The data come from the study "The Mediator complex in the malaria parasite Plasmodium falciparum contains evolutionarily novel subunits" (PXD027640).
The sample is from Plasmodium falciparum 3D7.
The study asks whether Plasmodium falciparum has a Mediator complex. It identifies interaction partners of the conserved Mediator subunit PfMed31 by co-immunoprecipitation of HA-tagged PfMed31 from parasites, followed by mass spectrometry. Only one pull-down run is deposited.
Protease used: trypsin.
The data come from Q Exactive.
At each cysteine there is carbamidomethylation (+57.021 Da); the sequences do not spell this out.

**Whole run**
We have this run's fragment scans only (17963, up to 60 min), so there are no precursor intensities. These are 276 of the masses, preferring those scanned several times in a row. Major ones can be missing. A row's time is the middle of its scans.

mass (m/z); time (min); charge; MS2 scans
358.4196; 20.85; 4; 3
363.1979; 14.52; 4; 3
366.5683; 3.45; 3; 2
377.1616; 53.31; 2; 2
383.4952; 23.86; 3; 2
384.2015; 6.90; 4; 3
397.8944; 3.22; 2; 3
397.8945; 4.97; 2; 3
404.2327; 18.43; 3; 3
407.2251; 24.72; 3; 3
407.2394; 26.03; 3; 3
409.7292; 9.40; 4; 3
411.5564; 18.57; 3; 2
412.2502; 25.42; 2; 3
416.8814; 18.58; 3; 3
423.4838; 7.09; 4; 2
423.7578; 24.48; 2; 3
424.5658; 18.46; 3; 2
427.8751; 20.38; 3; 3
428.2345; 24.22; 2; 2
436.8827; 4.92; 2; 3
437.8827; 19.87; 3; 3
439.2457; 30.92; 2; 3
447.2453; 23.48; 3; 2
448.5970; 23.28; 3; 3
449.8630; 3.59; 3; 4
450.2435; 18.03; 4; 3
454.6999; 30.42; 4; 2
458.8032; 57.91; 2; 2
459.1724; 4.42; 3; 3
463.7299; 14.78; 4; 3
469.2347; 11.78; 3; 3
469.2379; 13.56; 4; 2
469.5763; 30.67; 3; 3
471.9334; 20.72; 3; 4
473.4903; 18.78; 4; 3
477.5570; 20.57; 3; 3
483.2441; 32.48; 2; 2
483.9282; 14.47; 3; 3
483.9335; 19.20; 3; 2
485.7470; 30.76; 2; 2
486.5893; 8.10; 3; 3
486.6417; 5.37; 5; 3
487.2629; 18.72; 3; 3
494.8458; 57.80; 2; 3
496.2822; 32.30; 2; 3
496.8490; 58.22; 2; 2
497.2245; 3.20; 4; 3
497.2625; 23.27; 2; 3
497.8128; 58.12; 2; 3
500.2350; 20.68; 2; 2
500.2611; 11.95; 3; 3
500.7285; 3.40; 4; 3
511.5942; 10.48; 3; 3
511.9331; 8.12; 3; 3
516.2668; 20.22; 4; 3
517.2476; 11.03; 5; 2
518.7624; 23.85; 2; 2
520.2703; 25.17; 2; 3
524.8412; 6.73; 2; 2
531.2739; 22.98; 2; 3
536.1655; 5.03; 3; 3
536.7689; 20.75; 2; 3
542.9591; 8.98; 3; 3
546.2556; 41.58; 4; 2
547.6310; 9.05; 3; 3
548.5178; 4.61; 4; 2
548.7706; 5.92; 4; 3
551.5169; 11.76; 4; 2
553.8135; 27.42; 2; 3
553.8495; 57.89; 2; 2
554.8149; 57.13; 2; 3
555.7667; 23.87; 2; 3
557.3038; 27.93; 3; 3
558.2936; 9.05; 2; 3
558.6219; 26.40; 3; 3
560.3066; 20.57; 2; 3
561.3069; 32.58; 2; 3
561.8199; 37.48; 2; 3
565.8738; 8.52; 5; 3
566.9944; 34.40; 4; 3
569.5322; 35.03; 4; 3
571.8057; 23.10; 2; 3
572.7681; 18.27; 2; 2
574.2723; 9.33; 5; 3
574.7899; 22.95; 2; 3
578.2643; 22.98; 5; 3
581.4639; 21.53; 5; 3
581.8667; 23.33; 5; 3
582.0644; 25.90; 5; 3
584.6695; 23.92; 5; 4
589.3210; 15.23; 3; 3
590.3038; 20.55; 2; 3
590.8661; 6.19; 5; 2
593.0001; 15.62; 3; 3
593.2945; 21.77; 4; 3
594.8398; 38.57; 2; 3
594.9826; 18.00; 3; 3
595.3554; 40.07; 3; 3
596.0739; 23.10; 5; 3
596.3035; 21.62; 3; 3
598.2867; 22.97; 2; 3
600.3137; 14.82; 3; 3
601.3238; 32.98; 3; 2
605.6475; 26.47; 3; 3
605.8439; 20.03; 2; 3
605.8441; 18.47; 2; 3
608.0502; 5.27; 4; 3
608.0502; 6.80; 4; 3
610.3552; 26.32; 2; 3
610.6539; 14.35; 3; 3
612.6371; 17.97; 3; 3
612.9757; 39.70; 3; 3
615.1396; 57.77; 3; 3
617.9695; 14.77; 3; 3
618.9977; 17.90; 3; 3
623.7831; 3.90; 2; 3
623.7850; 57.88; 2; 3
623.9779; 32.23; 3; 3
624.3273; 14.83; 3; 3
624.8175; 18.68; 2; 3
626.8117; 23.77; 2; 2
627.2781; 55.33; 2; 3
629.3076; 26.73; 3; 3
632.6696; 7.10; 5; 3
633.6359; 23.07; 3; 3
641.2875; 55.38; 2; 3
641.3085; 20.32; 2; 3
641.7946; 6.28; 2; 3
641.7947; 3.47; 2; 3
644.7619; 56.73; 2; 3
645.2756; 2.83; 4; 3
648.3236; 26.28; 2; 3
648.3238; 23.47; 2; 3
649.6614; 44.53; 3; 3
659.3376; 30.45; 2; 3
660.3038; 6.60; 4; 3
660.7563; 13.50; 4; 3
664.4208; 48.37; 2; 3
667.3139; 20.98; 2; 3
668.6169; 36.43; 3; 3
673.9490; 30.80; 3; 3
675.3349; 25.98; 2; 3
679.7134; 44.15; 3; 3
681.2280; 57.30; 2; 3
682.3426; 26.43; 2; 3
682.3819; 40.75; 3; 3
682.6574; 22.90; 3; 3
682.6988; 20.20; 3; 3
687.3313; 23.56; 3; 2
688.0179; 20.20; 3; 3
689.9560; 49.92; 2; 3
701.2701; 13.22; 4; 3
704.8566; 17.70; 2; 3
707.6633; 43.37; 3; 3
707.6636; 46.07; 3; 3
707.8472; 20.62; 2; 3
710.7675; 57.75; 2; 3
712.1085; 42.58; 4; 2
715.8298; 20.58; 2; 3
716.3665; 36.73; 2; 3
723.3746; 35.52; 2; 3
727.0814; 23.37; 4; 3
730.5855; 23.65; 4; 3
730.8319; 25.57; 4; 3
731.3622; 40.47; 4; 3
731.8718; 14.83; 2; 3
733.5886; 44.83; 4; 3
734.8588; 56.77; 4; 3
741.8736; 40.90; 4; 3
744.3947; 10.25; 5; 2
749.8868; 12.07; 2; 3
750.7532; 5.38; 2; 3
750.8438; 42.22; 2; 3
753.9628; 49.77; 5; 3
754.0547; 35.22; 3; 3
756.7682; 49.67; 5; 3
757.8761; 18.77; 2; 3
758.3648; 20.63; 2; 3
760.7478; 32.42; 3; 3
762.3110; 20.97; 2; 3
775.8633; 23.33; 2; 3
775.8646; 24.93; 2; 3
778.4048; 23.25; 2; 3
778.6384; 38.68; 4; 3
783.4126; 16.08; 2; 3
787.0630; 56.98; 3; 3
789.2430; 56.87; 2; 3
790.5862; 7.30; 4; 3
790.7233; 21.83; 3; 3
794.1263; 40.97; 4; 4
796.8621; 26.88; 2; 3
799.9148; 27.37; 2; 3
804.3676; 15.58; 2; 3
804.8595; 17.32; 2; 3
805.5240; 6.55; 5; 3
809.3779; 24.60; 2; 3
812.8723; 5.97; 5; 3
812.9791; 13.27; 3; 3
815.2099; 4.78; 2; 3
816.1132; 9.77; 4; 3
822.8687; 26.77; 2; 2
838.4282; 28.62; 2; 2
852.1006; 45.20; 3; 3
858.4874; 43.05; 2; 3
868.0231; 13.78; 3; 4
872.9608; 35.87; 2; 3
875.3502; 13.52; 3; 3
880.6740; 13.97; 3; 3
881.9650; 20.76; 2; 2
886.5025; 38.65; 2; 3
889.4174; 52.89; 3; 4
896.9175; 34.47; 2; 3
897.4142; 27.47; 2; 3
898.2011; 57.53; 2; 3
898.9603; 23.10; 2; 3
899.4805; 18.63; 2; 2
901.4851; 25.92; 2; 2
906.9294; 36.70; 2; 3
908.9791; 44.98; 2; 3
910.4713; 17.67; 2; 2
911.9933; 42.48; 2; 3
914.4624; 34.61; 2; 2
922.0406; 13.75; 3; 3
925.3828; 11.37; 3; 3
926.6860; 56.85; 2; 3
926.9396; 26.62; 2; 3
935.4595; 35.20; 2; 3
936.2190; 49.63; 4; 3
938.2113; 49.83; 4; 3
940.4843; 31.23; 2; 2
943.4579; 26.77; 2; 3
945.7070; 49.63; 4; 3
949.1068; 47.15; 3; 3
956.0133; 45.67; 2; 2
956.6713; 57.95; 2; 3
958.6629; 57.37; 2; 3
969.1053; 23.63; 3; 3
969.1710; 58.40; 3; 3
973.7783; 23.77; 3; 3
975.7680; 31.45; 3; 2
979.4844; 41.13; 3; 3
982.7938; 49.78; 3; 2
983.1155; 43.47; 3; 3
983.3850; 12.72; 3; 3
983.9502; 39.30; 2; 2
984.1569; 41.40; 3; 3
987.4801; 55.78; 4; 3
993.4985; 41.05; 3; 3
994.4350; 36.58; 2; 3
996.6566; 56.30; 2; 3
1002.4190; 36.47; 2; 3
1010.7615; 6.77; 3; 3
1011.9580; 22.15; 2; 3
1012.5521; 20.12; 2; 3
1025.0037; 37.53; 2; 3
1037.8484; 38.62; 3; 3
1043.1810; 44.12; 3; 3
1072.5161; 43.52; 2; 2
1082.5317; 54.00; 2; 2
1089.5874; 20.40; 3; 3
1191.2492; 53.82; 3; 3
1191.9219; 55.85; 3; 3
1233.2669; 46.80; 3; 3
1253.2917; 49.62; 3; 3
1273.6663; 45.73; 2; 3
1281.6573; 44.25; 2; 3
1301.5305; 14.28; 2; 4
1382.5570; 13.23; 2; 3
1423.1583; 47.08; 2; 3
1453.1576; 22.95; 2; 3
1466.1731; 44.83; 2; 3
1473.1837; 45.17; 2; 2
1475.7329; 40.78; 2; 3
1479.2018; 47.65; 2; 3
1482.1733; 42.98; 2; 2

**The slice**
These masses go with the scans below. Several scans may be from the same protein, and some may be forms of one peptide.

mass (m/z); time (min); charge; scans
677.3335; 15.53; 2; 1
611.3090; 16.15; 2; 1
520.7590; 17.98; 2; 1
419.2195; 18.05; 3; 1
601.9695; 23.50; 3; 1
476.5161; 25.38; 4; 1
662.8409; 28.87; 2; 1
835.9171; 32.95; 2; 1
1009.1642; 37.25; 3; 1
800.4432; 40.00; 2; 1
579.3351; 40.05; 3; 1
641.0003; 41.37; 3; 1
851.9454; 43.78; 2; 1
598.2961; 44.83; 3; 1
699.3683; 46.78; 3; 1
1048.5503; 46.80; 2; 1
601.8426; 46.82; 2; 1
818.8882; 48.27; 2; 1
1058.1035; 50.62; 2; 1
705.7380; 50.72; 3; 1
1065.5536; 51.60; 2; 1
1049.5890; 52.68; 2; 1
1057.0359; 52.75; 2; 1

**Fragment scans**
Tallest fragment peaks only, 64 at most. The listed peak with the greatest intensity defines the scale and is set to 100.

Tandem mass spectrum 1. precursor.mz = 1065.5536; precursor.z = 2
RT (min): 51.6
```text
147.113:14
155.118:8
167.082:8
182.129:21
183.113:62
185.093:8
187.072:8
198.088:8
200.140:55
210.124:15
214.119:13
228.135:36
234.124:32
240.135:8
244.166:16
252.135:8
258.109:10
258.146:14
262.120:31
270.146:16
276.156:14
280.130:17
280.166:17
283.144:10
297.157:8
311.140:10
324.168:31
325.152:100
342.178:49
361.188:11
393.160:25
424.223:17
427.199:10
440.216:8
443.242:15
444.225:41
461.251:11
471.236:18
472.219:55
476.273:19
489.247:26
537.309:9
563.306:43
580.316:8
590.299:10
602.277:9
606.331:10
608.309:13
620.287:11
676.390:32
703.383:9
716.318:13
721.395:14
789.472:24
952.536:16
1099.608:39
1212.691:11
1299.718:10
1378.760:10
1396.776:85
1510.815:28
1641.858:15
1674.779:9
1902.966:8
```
Marked peaks:
147.113  y1
167.082  internal-PS-H2O
185.093  internal-PS
200.140  a2
210.124  b2-H2O
214.119  internal-VN
228.135  b2
234.124  internal-NF-CO
258.146  y2-H2O
262.120  internal-NF
276.156  y2
283.144  internal-FY-CO
311.140  internal-FY
324.168  b3-H2O
325.152  b3-NH3
342.178  b3
361.188  internal-VNF
393.160  internal-NFM
424.223  internal-IFY
461.251  a4
471.236  b4-H2O
472.219  b4-NH3
476.273  y4
489.247  b4
537.309  internal-IFYL
563.306  y5
602.277  b5-H2O
608.309  internal-PSIFY
620.287  b5
676.390  y6
716.318  b6-H2O
721.395  internal-PSIFYL
789.472  y7
952.536  y8
1099.608  y9
1212.691  y10
1299.718  y11
1378.760  y12-H2O
1396.776  y12
1510.815  y13
1641.858  y14
1902.966  y16
Peptide call: QVNFMNPSIFYLLSSLEK
Confidence: very strong
Close rivals: none in contention
Protein: a variant or close relative of Ring-infected erythrocyte surface antigen (PF3D7_1149200, Q8IHN1)

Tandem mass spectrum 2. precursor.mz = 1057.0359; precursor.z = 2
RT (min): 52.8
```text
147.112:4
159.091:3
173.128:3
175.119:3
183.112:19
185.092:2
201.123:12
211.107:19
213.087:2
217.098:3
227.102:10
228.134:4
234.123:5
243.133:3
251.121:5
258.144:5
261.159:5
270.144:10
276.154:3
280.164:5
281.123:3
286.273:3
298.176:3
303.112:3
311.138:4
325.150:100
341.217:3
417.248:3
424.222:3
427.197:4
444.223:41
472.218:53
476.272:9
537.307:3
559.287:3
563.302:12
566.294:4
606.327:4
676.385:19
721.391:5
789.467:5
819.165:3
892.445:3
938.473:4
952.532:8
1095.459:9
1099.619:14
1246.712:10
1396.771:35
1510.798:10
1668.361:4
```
Compared with scan 1, the neutral mass is about 17.04 Da lighter. Shared peaks include that scan's y2, y4, y5, y6, y7, y8, y12 and y13. Moved by the same mass: scan 1's b3 to 325.150, b4 to 472.218.
Marked peaks:
147.112  y1
173.128  internal-SI-CO
183.112  a2
185.092  internal-PS
201.123  internal-SI
211.107  b2
243.133  internal-LE
258.144  y2-H2O
261.159  internal-IF
276.154  y2
280.164  internal-PSI-H2O
298.176  internal-PSI
311.138  internal-FY
325.150  b3
424.222  internal-IFY
444.223  a4
472.218  b4
476.272  y4
537.307  internal-IFYL
563.302  y5
676.385  y6
721.391  internal-PSIFYL
789.467  y7
952.532  y8
1396.771  y12
1510.798  y13
Peptide call: (-17.03)-QVNFMNPSIFYLLSSLEK
Confidence: very strong
Close rivals: none in contention
Protein: a variant or close relative of Ring-infected erythrocyte surface antigen (PF3D7_1149200, Q8IHN1)

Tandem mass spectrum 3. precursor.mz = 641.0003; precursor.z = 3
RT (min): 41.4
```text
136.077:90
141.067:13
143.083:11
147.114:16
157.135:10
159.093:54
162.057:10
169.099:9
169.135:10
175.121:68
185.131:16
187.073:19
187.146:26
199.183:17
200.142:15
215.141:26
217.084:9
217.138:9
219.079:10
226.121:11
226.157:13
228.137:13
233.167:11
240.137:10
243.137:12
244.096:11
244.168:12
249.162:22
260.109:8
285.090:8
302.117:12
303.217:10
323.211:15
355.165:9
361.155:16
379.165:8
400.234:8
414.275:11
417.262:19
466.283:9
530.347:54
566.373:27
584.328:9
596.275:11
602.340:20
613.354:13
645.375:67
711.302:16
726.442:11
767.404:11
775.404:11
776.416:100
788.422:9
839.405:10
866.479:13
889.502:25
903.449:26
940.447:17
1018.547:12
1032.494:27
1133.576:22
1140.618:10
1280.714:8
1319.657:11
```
Marked peaks:
159.093  imm W
175.121  y1
187.146  internal-TL-CO
200.142  internal-IN-CO
215.141  internal-TL
228.137  internal-IN
243.137  internal-EI
260.109  internal-MQ
302.117  internal-WD
303.217  y2
361.155  internal-MQT
400.234  y3-NH3
417.262  y3
530.347  y4
584.328  b5-H2O
602.340  b5
645.375  y5
767.404  y12(2+)
776.416  y6
788.422  b6
889.502  y7
903.449  b7
1018.547  y8
1032.494  b8
1133.576  y9
1319.657  y10
Peptide call: KMQTLWDEIMDINKR
Confidence: strong
Close rivals: none in contention
Protein: Ring-infected erythrocyte surface antigen (PF3D7_1149200, Q8IHN1)

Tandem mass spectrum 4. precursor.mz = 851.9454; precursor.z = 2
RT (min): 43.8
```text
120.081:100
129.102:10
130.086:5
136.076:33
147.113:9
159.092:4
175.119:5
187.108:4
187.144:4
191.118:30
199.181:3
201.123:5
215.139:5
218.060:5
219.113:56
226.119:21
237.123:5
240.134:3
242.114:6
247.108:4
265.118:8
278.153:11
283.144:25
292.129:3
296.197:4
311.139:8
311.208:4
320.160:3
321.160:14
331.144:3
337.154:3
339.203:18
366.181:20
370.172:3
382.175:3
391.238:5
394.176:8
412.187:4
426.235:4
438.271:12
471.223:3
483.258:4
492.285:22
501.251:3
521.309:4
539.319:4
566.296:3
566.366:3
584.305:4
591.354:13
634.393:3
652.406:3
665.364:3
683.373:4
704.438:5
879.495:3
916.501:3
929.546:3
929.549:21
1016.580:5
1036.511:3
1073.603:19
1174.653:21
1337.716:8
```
Marked peaks:
120.081  imm F
129.102  y1-H2O
130.086  y1-NH3
136.076  imm Y
147.113  y1
187.144  internal-TL-CO
191.118  a2
201.123  internal-VT
215.139  internal-TL
219.113  b2
226.119  internal-PQ
237.123  internal-YT-CO
242.114  internal-GSP
247.108  internal-YT-H2O
265.118  internal-YT
278.153  y2
283.144  internal-FY-CO
311.139  internal-FY
339.203  internal-PQI
366.181  b3
370.172  internal-GSPQ
382.175  internal-AFY
391.238  y3
394.176  internal-FYT-H2O
412.187  internal-FYT
426.235  internal-SPQI
438.271  internal-PQIV
492.285  y4
539.319  internal-PQIVT
591.354  y5
652.406  internal-PQIVTL
704.438  y6
929.549  y8
1016.580  y9
1073.603  y10
1174.653  y11
1337.716  y12
Peptide call: FAFYTGSPQIVTLMK
Confidence: very strong
Close rivals: none in contention
Protein: Ring-infected erythrocyte surface antigen (PF3D7_1149200, Q8IHN1)

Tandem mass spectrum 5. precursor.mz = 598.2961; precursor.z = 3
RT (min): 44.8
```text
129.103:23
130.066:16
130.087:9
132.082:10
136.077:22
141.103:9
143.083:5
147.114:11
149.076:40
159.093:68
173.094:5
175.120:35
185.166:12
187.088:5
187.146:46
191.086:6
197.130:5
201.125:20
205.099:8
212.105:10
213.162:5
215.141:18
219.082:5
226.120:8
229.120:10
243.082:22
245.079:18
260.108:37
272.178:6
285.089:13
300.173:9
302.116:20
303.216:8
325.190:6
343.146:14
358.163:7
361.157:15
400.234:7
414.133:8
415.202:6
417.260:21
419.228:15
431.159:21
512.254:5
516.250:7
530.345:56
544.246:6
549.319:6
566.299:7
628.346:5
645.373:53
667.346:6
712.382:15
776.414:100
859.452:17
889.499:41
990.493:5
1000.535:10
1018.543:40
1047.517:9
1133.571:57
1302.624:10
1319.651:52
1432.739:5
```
Against scan 3, the neutral mass is about 128.11 Da lighter. Shared peaks include scan 3's y3, y4, y5, y6, y7, y8, y9 and y10.
Marked peaks:
159.093  imm W
175.120  y1
187.146  internal-TL-CO
197.130  internal-TL-H2O
201.125  internal-DI-CO
215.141  internal-TL
229.120  internal-DI
243.082  b2-NH3
245.079  internal-DE
260.108  b2
272.178  internal-LW-CO
300.173  internal-LW
302.116  internal-WD
303.216  y2
343.146  b3-H2O
358.163  internal-DEI
361.157  b3
400.234  y3-NH3
415.202  internal-LWD
417.260  y3
431.159  internal-WDE
516.250  internal-TLWD
530.345  y4
544.246  internal-LWDE
628.346  y5-NH3
645.373  y5
776.414  y6
889.499  y7
1000.535  y8-H2O
1018.543  y8
1133.571  y9
1302.624  y10-NH3
1319.651  y10
1432.739  y11
Peptide call: MQTLWDEIMDINKR
Confidence: very strong
Close rivals: none in contention
Protein: Ring-infected erythrocyte surface antigen (PF3D7_1149200, Q8IHN1)

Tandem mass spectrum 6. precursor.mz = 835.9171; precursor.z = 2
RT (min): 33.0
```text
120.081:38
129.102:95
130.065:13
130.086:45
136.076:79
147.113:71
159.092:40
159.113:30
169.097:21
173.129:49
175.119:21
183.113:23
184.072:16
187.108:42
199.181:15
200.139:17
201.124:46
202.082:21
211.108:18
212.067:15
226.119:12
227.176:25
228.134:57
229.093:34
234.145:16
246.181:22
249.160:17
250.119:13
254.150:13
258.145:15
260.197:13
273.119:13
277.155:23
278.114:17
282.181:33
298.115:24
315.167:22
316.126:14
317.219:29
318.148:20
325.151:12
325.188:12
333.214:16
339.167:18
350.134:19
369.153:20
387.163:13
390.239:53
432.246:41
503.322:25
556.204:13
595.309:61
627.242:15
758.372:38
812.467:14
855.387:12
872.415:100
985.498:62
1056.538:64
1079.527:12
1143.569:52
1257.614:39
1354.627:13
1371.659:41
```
Marked peaks:
129.102  y1-H2O
130.086  y1-NH3
136.076  imm Y
147.113  y1
159.113  a2
169.097  b2-H2O
173.129  internal-SI-CO
183.113  internal-SI-H2O
184.072  internal-NS-H2O
187.108  b2
200.139  internal-IN-CO
201.124  internal-SI
202.082  internal-NS
228.134  internal-IN
229.093  internal-NN
246.181  y2
250.119  internal-NY-CO
273.119  internal-NSA
278.114  internal-NY
282.181  b3-H2O
298.115  internal-NNS-H2O
315.167  internal-SIN
316.126  internal-NNS
317.219  y3
350.134  internal-YDA
387.163  internal-NNSA
432.246  y4
556.204  internal-NYYD
595.309  y5
758.372  y6
855.387  y7-NH3
872.415  y7
985.498  y8
1056.538  y9
1143.569  y10
1257.614  y11
1354.627  b12
1371.659  y12
Peptide call: VSINNSAINYYDAVK
Confidence: strong
Close rivals: none in contention
Protein: Ring-infected erythrocyte surface antigen (PF3D7_1149200, Q8IHN1)

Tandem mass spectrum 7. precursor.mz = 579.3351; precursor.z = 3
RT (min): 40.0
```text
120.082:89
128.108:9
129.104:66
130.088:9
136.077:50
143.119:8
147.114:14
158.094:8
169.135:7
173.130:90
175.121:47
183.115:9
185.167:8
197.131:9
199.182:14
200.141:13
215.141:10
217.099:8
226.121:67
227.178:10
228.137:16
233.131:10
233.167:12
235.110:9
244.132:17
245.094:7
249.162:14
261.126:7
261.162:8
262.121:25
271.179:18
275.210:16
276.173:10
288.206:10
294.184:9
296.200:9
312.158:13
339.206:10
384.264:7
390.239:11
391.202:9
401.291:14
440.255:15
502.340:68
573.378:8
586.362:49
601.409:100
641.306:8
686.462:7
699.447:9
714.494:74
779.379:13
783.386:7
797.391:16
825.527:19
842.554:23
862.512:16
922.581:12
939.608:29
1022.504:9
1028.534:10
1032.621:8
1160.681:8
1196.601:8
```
Marked peaks:
120.082  imm F
158.094  y1-NH3
175.121  y1
197.131  internal-TL-H2O
199.182  internal-LL-CO
215.141  internal-TL
226.121  internal-PQ
227.178  internal-LL
244.132  internal-KD
261.126  b4-NH3(2+)
271.179  y2-NH3
276.173  b2
288.206  y2
339.206  internal-PQI
384.264  y3-NH3
391.202  b3
401.291  y3
440.255  internal-TPQI
502.340  y4
601.409  y5
714.494  y6
779.379  b7-H2O
797.391  b7
825.527  y7-NH3
842.554  y7
922.581  y8-NH3
939.608  y8
1022.504  b9
Peptide call: FKDFTGTPQIVTLLR
Confidence: strong
Close rivals: none in contention
Protein: a variant or close relative of Ring-infected erythrocyte surface antigen (PF3D7_1149200, Q8IHN1)

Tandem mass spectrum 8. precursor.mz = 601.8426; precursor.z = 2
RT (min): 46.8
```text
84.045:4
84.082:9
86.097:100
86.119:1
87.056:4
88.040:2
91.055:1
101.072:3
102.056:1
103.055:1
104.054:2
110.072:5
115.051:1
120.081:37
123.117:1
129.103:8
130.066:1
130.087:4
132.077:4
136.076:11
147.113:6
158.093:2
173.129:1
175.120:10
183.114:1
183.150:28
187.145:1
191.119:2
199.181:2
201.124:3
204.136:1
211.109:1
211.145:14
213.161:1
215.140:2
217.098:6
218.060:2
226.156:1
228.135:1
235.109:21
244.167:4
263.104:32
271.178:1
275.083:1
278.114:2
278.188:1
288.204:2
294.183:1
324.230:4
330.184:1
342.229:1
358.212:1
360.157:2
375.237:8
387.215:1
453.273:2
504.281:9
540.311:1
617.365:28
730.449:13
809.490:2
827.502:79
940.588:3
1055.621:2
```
Marked peaks:
84.045  imm E-H2O
86.097  imm L/I
88.040  imm D
102.056  imm E
120.081  imm F
158.093  y1-NH3
173.129  internal-SL-CO
175.120  y1
183.114  internal-SL-H2O
183.150  internal-IP-CO
201.124  internal-SL
211.145  internal-IP
235.109  a2
263.104  b2
271.178  y2-NH3
288.204  y2
324.230  internal-IPI
358.212  y3-NH3
375.237  y3
453.273  internal-PILE
504.281  y4
617.365  y5
730.449  y6
809.490  y7-H2O
827.502  y7
940.588  y8
1055.621  y9
Peptide call: FDIPILESLR
Confidence: very strong
Close rivals: none in contention
Protein: a variant or close relative of Ring-infected erythrocyte surface antigen (PF3D7_1149200, Q8IHN1)

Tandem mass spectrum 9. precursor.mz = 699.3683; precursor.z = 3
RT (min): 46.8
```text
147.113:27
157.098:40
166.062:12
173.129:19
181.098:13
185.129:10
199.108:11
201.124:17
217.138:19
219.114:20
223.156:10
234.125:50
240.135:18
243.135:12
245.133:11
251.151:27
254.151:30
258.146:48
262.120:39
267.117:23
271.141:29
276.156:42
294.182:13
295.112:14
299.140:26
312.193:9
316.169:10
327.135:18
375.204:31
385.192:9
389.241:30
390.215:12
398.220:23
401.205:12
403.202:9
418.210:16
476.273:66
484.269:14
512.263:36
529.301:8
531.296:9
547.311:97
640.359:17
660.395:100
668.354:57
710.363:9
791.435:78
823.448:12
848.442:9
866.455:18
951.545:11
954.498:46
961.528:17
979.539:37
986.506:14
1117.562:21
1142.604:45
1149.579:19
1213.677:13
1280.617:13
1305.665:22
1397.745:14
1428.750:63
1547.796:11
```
Marked peaks:
147.113  y1
157.098  b2
173.129  internal-SL-CO
181.098  internal-PT-H2O
185.129  internal-LA
199.108  internal-PT
201.124  internal-SL
217.138  internal-ML-CO
223.156  internal-IH-CO
234.125  internal-NF-CO
243.135  internal-LE
245.133  internal-ML
251.151  internal-IH
258.146  y2-H2O
262.120  internal-NF
267.117  internal-YM-CO
271.141  b3
276.156  y2
294.182  internal-PTI-H2O
295.112  internal-YM
299.140  internal-YY-CO
312.193  internal-PTI
316.169  internal-MLA
327.135  internal-YY
375.204  internal-NFI
389.241  y3
390.215  a4
398.220  internal-FIH
401.205  internal-ASLE
403.202  internal-MLAS
418.210  b4
476.273  y4
512.263  internal-NFIH
529.301  y5-H2O
531.296  b5
547.311  y5
640.359  a6
660.395  y6
668.354  b6
791.435  y7
848.442  b8-H2O
866.455  b8
951.545  a9
954.498  y8
961.528  b9-H2O
979.539  b9
1117.562  y9
1142.604  b10
1305.665  b11
1428.750  y12
1547.796  y13-H2O
Peptide call: GVNFIHPTIYYMLASLEK
Confidence: very strong
Close rivals: none in contention
Protein: Ring-infected erythrocyte surface antigen (PF3D7_1149200, Q8IHN1)

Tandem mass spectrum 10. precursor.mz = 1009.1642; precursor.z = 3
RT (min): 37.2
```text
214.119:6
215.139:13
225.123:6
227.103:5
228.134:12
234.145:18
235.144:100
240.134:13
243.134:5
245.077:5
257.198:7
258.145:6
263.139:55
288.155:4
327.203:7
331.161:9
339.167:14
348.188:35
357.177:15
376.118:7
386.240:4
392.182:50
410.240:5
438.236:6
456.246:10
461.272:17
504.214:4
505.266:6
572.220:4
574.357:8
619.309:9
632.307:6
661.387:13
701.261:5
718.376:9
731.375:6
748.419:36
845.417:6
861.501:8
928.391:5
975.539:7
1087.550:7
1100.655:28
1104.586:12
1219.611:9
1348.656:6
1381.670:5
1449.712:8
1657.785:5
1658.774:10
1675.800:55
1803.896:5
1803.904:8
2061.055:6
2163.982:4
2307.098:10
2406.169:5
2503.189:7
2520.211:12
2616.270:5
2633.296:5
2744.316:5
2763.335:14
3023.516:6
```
Marked peaks:
214.119  internal-NV
215.139  internal-EL-CO
225.123  internal-EL-H2O
227.103  internal-PE
228.134  internal-LN
234.145  y2
235.144  a2
240.134  internal-EK-H2O
243.134  internal-EL
245.077  internal-DE
257.198  internal-KK
258.145  internal-EK
263.139  b2
288.155  internal-ISS
327.203  internal-LNV
331.161  y3-NH3
339.167  internal-ELN-H2O
348.188  y3
357.177  internal-ELN
376.118  internal-MDE
386.240  internal-EKK
392.182  b3
456.246  internal-VELN
461.272  y4
504.214  internal-MDEK
505.266  b4
572.220  internal-PETED
574.357  y5
619.309  b5
661.387  y6
701.261  internal-PETEDE
718.376  b6
748.419  y7
861.501  y8
975.539  y9
1104.586  y10
1219.611  y11
1348.656  y12
1381.670  y24(2+)
1449.712  y13
1657.785  y15-H2O
1658.774  y15-NH3
1675.800  y15
1803.896  y16
2163.982  b18
2307.098  y20
2406.169  y21
2503.189  y22-NH3
2520.211  y22
2616.270  y23-NH3
2633.296  y23
2744.316  y24-H2O
Peptide call: YVELNVMDEKKPETEDENISSLINSK selected as M+1
Confidence: very strong
Close rivals: none in contention
Protein: Inner membrane complex protein (PF3D7_0522600, Q8I3N7)

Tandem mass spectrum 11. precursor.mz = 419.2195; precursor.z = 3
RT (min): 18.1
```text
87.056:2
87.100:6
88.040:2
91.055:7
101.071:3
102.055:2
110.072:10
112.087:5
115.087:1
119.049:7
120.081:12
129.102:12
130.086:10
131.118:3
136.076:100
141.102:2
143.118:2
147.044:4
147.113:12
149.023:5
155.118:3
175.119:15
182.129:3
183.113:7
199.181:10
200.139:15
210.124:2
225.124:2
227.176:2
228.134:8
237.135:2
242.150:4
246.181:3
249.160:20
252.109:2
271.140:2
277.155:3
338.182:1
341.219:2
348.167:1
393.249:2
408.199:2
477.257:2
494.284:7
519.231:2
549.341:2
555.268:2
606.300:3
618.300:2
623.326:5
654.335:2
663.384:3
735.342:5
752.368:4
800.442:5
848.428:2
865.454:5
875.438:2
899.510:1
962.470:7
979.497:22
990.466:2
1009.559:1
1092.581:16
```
Marked peaks:
87.056  imm N
102.055  imm E
112.087  imm R-NH3
136.076  imm Y
175.119  y1
200.139  internal-LN-CO
228.134  internal-LN
249.160  a2
277.155  b2
341.219  internal-LNL
477.257  y3-NH3
494.284  y3
606.300  y4-NH3
623.326  y4
735.342  y5-NH3
752.368  y5
848.428  y6-NH3
865.454  y6
962.470  y7-NH3
979.497  y7
1092.581  y8
Peptide call: YLNLEEYRR
Confidence: very strong
Close rivals: none in contention
Protein: Ring-infected erythrocyte surface antigen (PF3D7_1149200, Q8IHN1)
Probable second peptide in the scan: LLQVHNGVFVK, 3+, precursor 418.58. Ions: y1 147.113, b2 227.176, y2 246.181, y3 393.249, y5 549.341, y6 663.384, y7 800.442, y8 899.510

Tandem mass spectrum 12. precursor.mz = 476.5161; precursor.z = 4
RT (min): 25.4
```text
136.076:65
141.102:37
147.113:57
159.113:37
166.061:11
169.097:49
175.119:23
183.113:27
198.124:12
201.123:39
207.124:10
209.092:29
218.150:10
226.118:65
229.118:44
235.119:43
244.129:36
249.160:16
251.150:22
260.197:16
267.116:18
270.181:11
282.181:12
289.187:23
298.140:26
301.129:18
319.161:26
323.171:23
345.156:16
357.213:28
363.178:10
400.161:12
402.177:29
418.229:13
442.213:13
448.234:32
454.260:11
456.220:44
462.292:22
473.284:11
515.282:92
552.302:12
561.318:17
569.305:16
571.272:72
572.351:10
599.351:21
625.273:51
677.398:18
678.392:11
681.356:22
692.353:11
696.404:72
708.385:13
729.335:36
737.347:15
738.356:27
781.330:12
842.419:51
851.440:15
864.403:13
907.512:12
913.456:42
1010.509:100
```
Marked peaks:
147.113  y1
226.118  b2-H2O
244.129  b2
260.197  y2
357.213  b3
462.292  y4
599.351  y5
678.392  y6-H2O
696.404  y6
Peptide call: DKIPQHFDILPHTTIK
Confidence: very strong
Close rivals: none in contention
Protein: Eukaryotic translation initiation factor 3 subunit F, putative (PF3D7_0918300, Q8I2X0)

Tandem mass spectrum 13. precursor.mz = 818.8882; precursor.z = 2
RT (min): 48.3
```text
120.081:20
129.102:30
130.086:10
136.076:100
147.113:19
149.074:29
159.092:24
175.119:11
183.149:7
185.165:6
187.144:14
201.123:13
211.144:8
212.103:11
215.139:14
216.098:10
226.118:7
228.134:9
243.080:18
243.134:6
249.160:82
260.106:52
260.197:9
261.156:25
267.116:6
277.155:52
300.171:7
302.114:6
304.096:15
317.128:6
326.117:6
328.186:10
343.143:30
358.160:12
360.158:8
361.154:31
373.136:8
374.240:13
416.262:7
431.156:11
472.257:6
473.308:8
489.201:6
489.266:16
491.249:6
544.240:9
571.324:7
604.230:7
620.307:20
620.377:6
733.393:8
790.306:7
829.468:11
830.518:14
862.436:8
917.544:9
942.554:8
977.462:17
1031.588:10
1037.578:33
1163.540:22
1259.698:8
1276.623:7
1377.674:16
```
Against scan 5, the neutral mass is about 156.10 Da lighter. Recurring here: scan 5's b2 and b3. Moved by the same mass: that scan's y2 to 147.113 (y1 here), y3 to 261.156 (y2 here), y4 to 374.240 (y3 here), y5 to 489.266 (y4 here), y6 to 620.307 (y5 here).
Marked peaks:
129.102  y1-H2O
130.086  y1-NH3
147.113  y1
159.092  imm W
243.080  b2-NH3
260.106  b2
261.156  y2
343.143  b3-H2O
358.160  internal-DEI
360.158  internal-IMD
361.154  b3
374.240  y3
431.156  internal-WDE
489.201  internal-DEIM
489.266  y4
544.240  internal-LWDE
620.307  y5
733.393  y6
862.436  y7
977.462  y8
1163.540  y9
1276.623  y10
1377.674  y11
Peptide call: MQTLWDEIMDINK
Confidence: very strong
Close rivals: none in contention
Protein: Ring-infected erythrocyte surface antigen (PF3D7_1149200, Q8IHN1)

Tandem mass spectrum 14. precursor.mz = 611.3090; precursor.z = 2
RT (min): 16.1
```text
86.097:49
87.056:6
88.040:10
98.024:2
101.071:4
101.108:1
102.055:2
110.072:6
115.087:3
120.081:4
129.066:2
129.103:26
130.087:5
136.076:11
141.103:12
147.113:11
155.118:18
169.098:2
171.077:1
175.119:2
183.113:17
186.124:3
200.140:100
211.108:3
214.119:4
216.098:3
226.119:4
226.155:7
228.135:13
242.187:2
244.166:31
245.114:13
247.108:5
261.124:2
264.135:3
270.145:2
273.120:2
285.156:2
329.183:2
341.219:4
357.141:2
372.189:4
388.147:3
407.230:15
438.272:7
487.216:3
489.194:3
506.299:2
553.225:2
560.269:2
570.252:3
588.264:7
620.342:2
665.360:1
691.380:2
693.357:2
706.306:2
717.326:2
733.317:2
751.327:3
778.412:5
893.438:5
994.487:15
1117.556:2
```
Marked peaks:
86.097  imm L/I
87.056  a1
88.040  imm D
101.108  imm K
129.103  y1-H2O
130.087  y1-NH3
136.076  imm Y
147.113  y1
186.124  internal-NV-CO
200.140  a2
211.108  b2-NH3
214.119  internal-NV
226.155  y2-H2O
228.135  b2
244.166  y2
261.124  internal-YP
273.120  internal-SAN
285.156  internal-ANV
329.183  b3
372.189  internal-SANV
388.147  internal-DSAN
407.230  y3
506.299  y4
620.342  y5
691.380  y6
778.412  y7
893.438  y8
994.487  y9
Peptide call: NITDSANVYPK
Confidence: very strong
Close rivals: none in contention
Protein: Inner membrane complex protein (PF3D7_0522600, Q8I3N7)

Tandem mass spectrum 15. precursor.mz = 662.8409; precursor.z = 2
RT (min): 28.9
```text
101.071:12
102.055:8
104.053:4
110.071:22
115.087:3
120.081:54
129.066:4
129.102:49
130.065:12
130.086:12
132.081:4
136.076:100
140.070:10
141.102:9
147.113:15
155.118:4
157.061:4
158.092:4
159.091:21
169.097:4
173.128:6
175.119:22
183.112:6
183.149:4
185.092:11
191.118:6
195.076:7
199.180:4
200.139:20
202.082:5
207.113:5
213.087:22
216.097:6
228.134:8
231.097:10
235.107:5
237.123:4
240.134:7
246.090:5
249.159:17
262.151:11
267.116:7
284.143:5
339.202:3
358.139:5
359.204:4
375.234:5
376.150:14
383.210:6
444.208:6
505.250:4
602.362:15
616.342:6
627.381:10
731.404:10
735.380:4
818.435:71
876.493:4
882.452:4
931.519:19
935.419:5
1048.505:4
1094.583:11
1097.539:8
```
Marked peaks:
102.055  a1
136.076  imm Y
158.092  y1-NH3
175.119  y1
200.139  internal-NL-CO
213.087  b2-H2O
228.134  internal-NL
231.097  b2
262.151  y2
375.234  y3
376.150  b3-H2O
444.208  internal-ISEN
602.362  y5
731.404  y6
818.435  y7
931.519  y8
1094.583  y9
Peptide call: ETYISENLISR
Confidence: very strong
Close rivals: none in contention
Protein: Ring-infected erythrocyte surface antigen (PF3D7_1149200, Q8IHN1)

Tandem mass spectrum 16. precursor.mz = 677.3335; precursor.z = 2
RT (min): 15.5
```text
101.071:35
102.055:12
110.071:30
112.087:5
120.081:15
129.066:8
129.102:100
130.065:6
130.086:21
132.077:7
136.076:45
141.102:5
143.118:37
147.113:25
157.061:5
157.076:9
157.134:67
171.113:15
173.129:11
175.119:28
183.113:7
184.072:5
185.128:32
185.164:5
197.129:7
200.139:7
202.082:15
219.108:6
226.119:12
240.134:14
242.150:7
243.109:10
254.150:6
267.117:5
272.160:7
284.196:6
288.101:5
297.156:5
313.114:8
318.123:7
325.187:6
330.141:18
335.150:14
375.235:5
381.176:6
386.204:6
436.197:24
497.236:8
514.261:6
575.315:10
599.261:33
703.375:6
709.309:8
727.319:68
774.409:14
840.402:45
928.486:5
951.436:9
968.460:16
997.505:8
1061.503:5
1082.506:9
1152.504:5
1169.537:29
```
Marked peaks:
101.071  imm Q
112.087  imm R-NH3
136.076  imm Y
157.134  a2
175.119  y1
184.072  internal-SN-H2O
185.128  b2
202.082  internal-SN
242.150  internal-QI
243.109  internal-NQ
254.150  b3-H2O
272.160  b3
318.123  y2-NH3
330.141  internal-SNQ
335.150  y2
386.204  b4
436.197  y3
497.236  b5-NH3
514.261  b5
599.261  y4
709.309  y5-H2O
727.319  y5
840.402  y6
951.436  y7-NH3
968.460  y7
1082.506  y8
1152.504  y9-NH3
1169.537  y9
Peptide call: ALSNQIQYTCR
Confidence: very strong
Close rivals: none in contention
Protein: Ring-infected erythrocyte surface antigen (PF3D7_1149200, Q8IHN1)

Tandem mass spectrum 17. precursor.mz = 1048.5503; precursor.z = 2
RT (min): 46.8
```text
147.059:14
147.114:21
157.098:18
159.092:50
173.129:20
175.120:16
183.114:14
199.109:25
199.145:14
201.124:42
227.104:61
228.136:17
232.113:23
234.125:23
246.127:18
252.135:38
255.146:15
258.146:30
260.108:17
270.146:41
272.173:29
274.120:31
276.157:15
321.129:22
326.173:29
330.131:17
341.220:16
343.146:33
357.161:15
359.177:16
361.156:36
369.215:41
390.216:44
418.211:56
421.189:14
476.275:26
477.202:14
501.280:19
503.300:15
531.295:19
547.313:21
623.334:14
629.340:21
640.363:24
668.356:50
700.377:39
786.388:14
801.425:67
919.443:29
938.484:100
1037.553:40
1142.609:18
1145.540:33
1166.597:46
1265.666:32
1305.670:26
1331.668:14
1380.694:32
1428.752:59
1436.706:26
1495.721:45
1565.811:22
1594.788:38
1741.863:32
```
Same neutral mass as scan 9, at another charge and at about the same time. Shared peaks include scan 9's b6, b10, b11, y1, y2, y4, y5 and y12.
Marked peaks:
147.114  y1
157.098  b2
258.146  y2-H2O
276.157  y2
390.216  a4
418.211  b4
476.275  y4
503.300  a5
531.295  b5
547.313  y5
640.363  a6
668.356  b6
1142.609  b10
1305.670  b11
1428.752  y12
1436.706  b12
1565.811  y13
Peptide call: GVNFIHPTIYYMLASLEK
Confidence: very strong
Close rivals: none in contention
Protein: Ring-infected erythrocyte surface antigen (PF3D7_1149200, Q8IHN1)

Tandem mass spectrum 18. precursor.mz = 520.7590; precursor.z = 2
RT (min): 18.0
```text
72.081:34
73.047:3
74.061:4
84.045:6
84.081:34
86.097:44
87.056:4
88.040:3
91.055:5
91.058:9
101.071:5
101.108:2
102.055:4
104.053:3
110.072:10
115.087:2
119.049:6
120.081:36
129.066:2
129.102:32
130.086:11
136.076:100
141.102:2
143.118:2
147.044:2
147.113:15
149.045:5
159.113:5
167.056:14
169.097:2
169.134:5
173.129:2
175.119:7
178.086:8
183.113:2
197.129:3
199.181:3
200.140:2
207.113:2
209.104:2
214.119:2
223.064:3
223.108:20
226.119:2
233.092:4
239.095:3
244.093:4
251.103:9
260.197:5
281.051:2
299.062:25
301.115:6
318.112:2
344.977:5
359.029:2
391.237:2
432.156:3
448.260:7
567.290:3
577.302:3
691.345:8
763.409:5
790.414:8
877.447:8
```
Marked peaks:
72.081  imm V
84.045  imm E-H2O
84.081  imm K-NH3
86.097  imm L/I
87.056  imm N
101.108  imm K
102.055  imm E
104.053  imm M
129.102  y1-H2O
130.086  y1-NH3
136.076  imm Y
147.113  y1
214.119  internal-VN
223.108  a2
233.092  b2-H2O
244.093  internal-NE
251.103  b2
260.197  y2
301.115  internal-NEG
318.112  internal-EGM
391.237  y3
432.156  internal-NEGM
448.260  y4
577.302  y5
691.345  y6
790.414  y7
877.447  y8
Peptide call: YSVNEGMLK
Confidence: very strong
Close rivals: none in contention
Protein: Ring-infected erythrocyte surface antigen (PF3D7_1149200, Q8IHN1)

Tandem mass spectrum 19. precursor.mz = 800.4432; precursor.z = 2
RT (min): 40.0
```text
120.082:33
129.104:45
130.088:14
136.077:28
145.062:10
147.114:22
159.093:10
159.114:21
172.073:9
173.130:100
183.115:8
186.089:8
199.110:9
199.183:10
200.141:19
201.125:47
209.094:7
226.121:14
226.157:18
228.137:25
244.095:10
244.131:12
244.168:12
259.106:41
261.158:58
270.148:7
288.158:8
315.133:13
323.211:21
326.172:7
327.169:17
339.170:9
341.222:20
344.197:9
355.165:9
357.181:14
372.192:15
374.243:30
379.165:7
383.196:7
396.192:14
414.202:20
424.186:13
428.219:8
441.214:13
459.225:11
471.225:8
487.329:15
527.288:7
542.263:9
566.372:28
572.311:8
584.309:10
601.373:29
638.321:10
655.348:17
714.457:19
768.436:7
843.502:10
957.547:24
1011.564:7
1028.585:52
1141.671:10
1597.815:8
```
Marked peaks:
129.104  y1-H2O
130.088  y1-NH3
145.062  internal-SG
147.114  y1
172.073  internal-GN
173.130  a2
183.115  b2-H2O
186.089  internal-AN
200.141  internal-NI-CO
201.125  b2
228.137  internal-NI
244.095  internal-NE
244.131  y2-NH3
259.106  internal-SGN
261.158  y2
270.148  b3-H2O
288.158  b3
315.133  internal-ANE
327.169  b4-H2O
339.170  internal-NEI-H2O
341.222  internal-INL
357.181  internal-NEI
372.192  internal-LSGN
374.243  y3
428.219  internal-IANE
441.214  b5-H2O
459.225  b5
471.225  internal-NEIN
487.329  y4
572.311  b6
601.373  y5
714.457  y6
843.502  y7
957.547  y8
1011.564  y9-NH3
1028.585  y9
1141.671  y10
Peptide call: SLSGNIANEINLINK
Confidence: strong
Close rivals: none in contention
Protein: Ring-infected erythrocyte surface antigen (PF3D7_1149200, Q8IHN1)

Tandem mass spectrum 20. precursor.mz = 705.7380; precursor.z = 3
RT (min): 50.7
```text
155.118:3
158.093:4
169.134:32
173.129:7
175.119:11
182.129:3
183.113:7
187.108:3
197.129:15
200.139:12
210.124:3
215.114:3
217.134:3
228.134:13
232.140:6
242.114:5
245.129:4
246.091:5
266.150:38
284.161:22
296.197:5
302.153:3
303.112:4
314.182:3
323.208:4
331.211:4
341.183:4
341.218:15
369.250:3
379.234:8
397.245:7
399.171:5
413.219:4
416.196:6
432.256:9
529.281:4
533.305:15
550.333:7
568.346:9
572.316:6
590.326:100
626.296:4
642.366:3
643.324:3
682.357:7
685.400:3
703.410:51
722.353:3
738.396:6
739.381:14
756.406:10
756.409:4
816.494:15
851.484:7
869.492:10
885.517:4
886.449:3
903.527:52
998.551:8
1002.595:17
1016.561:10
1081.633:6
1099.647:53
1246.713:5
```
Marked peaks:
158.093  y1-NH3
169.134  internal-PV-CO
175.119  y1
187.108  internal-VS
197.129  internal-PV
200.139  a2
210.124  b2-H2O
215.114  y2-NH3
217.134  internal-FP-CO
228.134  b2
232.140  y2
245.129  internal-FP
246.091  internal-NM
266.150  internal-PVS-H2O
284.161  internal-PVS
302.153  internal-MGL
303.112  internal-NMG
314.182  y3-NH3
323.208  b3-H2O
331.211  y3
341.218  b3
397.245  internal-PVSL
416.196  internal-LNMG
432.256  y4
533.305  y5
550.333  y11(2+)
568.346  b5
572.316  y6-H2O
590.326  y6
682.357  b6-NH3
685.400  y7-H2O
703.410  y7
738.396  b7-H2O
739.381  b7-NH3
756.409  b7
816.494  y8
851.484  b8-H2O
869.492  b8
885.517  y9-H2O
903.527  y9
998.551  b9-H2O
1002.595  y10
1016.561  b9
1081.633  y11-H2O
1099.647  y11
1246.713  y12
Peptide call: QVILNMGLFPVSLLGTTVGR
Confidence: very strong
Close rivals: none in contention
Protein: Inner membrane complex protein (PF3D7_0522600, Q8I3N7)

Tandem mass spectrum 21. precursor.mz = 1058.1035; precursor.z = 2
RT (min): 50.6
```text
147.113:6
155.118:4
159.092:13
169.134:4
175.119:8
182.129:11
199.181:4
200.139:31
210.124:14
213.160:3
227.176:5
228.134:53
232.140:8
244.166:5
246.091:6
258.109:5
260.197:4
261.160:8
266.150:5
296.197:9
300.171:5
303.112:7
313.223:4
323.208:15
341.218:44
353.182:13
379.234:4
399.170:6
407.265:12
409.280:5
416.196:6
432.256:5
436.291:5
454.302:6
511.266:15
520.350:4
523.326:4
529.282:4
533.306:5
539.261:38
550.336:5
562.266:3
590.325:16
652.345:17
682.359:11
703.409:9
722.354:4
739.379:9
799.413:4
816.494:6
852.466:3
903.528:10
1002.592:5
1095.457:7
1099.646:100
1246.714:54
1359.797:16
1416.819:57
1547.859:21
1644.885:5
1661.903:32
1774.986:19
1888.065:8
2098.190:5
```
Same neutral mass as scan 20, at another charge and at about the same time. The peaks in common include scan 20's y5, y6, y7, y8, y9, y10, y11 and y12.
Marked peaks:
175.119  y1
199.181  internal-IL-CO
200.139  a2
210.124  b2-H2O
213.160  internal-VI
227.176  internal-IL
228.134  b2
232.140  y2
246.091  internal-NM
261.160  internal-LF
303.112  internal-NMG
313.223  a3
323.208  b3-H2O
341.218  b3
416.196  internal-LNMG
432.256  y4
436.291  b4-H2O
454.302  b4
533.306  y5
590.325  y6
682.359  b6-NH3
703.409  y7
739.379  b7-NH3
816.494  y8
852.466  b8-NH3
903.528  y9
1002.592  y10
1099.646  y11
1246.714  y12
1359.797  y13
1416.819  y14
1547.859  y15
1644.885  y16-NH3
1661.903  y16
1774.986  y17
1888.065  y18
Peptide call: QVILNMGLFPVSLLGTTVGR
Confidence: very strong
Close rivals: none in contention
Protein: Inner membrane complex protein (PF3D7_0522600, Q8I3N7)

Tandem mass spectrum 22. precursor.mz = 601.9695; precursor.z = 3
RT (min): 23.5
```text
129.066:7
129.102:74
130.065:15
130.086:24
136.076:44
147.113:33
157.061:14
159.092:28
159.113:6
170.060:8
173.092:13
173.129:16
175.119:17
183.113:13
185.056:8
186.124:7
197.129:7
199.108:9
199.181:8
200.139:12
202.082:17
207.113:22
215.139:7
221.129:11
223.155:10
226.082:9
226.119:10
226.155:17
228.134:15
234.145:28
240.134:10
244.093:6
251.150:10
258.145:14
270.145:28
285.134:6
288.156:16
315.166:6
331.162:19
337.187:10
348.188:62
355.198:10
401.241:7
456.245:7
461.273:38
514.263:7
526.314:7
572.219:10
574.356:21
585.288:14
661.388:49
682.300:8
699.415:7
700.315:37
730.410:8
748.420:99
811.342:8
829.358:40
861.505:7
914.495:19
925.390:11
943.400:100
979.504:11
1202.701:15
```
Marked peaks:
129.102  y1-H2O
130.086  y1-NH3
147.113  y1
200.139  internal-NI-CO
202.082  internal-NS
226.082  internal-EN-H2O
226.155  b2
228.134  internal-NI
234.145  y2
244.093  internal-EN
270.145  internal-ISS-H2O
288.156  internal-ISS
315.166  internal-NIS
331.162  y3-NH3
337.187  b3-H2O
348.188  y3
355.198  b3
401.241  internal-ISSL
456.245  b4
461.273  y4
572.219  internal-PETED
574.356  y5
585.288  b5
661.388  y6
682.300  b6-H2O
700.315  b6
730.410  y7-H2O
748.420  y7
811.342  b7-H2O
829.358  b7
861.505  y8
925.390  b8-H2O
943.400  b8
Peptide call: KPETEDENISSLINSK
Confidence: very strong
Close rivals: none in contention
Protein: Inner membrane complex protein (PF3D7_0522600, Q8I3N7)

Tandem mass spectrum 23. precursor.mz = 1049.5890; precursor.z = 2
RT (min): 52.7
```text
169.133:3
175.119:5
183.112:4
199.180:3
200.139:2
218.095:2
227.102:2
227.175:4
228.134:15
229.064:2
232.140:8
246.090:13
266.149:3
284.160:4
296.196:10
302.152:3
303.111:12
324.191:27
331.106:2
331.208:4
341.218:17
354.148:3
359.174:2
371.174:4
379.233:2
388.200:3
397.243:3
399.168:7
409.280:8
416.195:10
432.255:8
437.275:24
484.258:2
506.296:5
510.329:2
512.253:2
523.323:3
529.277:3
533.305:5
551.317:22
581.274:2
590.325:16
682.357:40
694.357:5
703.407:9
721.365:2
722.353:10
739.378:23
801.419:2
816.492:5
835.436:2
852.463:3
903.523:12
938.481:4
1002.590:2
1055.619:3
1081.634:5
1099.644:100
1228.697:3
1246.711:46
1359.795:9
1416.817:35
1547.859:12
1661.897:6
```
Against scan 20, this peptide measures about 17.03 Da lighter. Recurring here: that scan's y5, y6, y7, y8, y9, y10, y11 and y12. Moved by the same mass: scan 20's b3 to 324.191, b5 to 551.317, b7 to 739.378, b8 to 852.463.
Marked peaks:
175.119  y1
183.112  a2
199.180  internal-IL-CO
200.139  internal-LN-CO
218.095  internal-NM-CO
227.175  internal-IL
228.134  internal-LN
232.140  y2
246.090  internal-NM
266.149  internal-PVS-H2O
284.160  internal-PVS
296.196  a3
302.152  internal-MGL
303.111  internal-NMG
324.191  b3
331.208  y3
341.218  internal-ILN
359.174  internal-LNM
397.243  internal-PVSL
409.280  a4
416.195  internal-LNMG
432.255  y4
437.275  b4
510.329  internal-PVSLL
523.323  a5
533.305  y5
551.317  b5
590.325  y6
682.357  b6
703.407  y7
721.365  b7-H2O
722.353  b7-NH3
739.378  b7
816.492  y8
835.436  b8-NH3
852.463  b8
903.523  y9
1002.590  y10
1081.634  y11-H2O
1099.644  y11
1228.697  y12-H2O
1246.711  y12
1359.795  y13
1416.817  y14
1547.859  y15
1661.897  y16
Peptide call: (-17.03)-QVILNMGLFPVSLLGTTVGR
Confidence: very strong
Close rivals: none in contention
Protein: Inner membrane complex protein (PF3D7_0522600, Q8I3N7)

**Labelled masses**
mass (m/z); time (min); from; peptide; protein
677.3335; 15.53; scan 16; ALSNQIQYTCR; Ring-infected erythrocyte surface antigen (Q8IHN1)
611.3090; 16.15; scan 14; NITDSANVYPK; Inner membrane complex protein (Q8I3N7)
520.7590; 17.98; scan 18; YSVNEGMLK; Ring-infected erythrocyte surface antigen (Q8IHN1)
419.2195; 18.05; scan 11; YLNLEEYRR; Ring-infected erythrocyte surface antigen (Q8IHN1)
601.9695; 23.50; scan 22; KPETEDENISSLINSK; Inner membrane complex protein (Q8I3N7)
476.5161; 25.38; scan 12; DKIPQHFDILPHTTIK; Eukaryotic translation initiation factor 3 subunit F, putative (Q8I2X0)
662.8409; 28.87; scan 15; ETYISENLISR; Ring-infected erythrocyte surface antigen (Q8IHN1)
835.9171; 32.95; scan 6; VSINNSAINYYDAVK; Ring-infected erythrocyte surface antigen (Q8IHN1)
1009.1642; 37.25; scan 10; YVELNVMDEKKPETEDENISSLINSK selected as M+1; Inner membrane complex protein (Q8I3N7)
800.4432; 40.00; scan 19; SLSGNIANEINLINK; Ring-infected erythrocyte surface antigen (Q8IHN1)
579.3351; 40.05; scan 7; FKDFTGTPQIVTLLR; a variant or close relative of Ring-infected erythrocyte surface antigen (Q8IHN1)
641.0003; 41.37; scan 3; KMQTLWDEIMDINKR; Ring-infected erythrocyte surface antigen (Q8IHN1)
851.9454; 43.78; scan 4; FAFYTGSPQIVTLMK; Ring-infected erythrocyte surface antigen (Q8IHN1)
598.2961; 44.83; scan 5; MQTLWDEIMDINKR; Ring-infected erythrocyte surface antigen (Q8IHN1)
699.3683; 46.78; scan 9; GVNFIHPTIYYMLASLEK; Ring-infected erythrocyte surface antigen (Q8IHN1)
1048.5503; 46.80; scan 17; GVNFIHPTIYYMLASLEK; Ring-infected erythrocyte surface antigen (Q8IHN1)
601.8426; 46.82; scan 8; FDIPILESLR; a variant or close relative of Ring-infected erythrocyte surface antigen (Q8IHN1)
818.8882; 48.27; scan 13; MQTLWDEIMDINK; Ring-infected erythrocyte surface antigen (Q8IHN1)
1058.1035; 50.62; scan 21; QVILNMGLFPVSLLGTTVGR; Inner membrane complex protein (Q8I3N7)
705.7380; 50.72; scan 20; QVILNMGLFPVSLLGTTVGR; Inner membrane complex protein (Q8I3N7)
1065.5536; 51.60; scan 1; QVNFMNPSIFYLLSSLEK; a variant or close relative of Ring-infected erythrocyte surface antigen (Q8IHN1)
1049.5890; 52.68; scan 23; (-17.03)-QVILNMGLFPVSLLGTTVGR; Inner membrane complex protein (Q8I3N7)
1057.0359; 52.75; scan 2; (-17.03)-QVNFMNPSIFYLLSSLEK; a variant or close relative of Ring-infected erythrocyte surface antigen (Q8IHN1)

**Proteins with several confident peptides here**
- Scans 1, 2, 3, 4, 5, 6, 7, 8, 9, 11, 13, 15, 16, 17, 18 and 19: 14 peptides of Ring-infected erythrocyte surface antigen (PF3D7_1149200, Q8IHN1) or of its close relatives.
- Scans 10, 14, 20, 21, 22 and 23: 4 peptides of Inner membrane complex protein (PF3D7_0522600, Q8I3N7). These scans cover residues 195-231 and 391-410 of its 483 residues.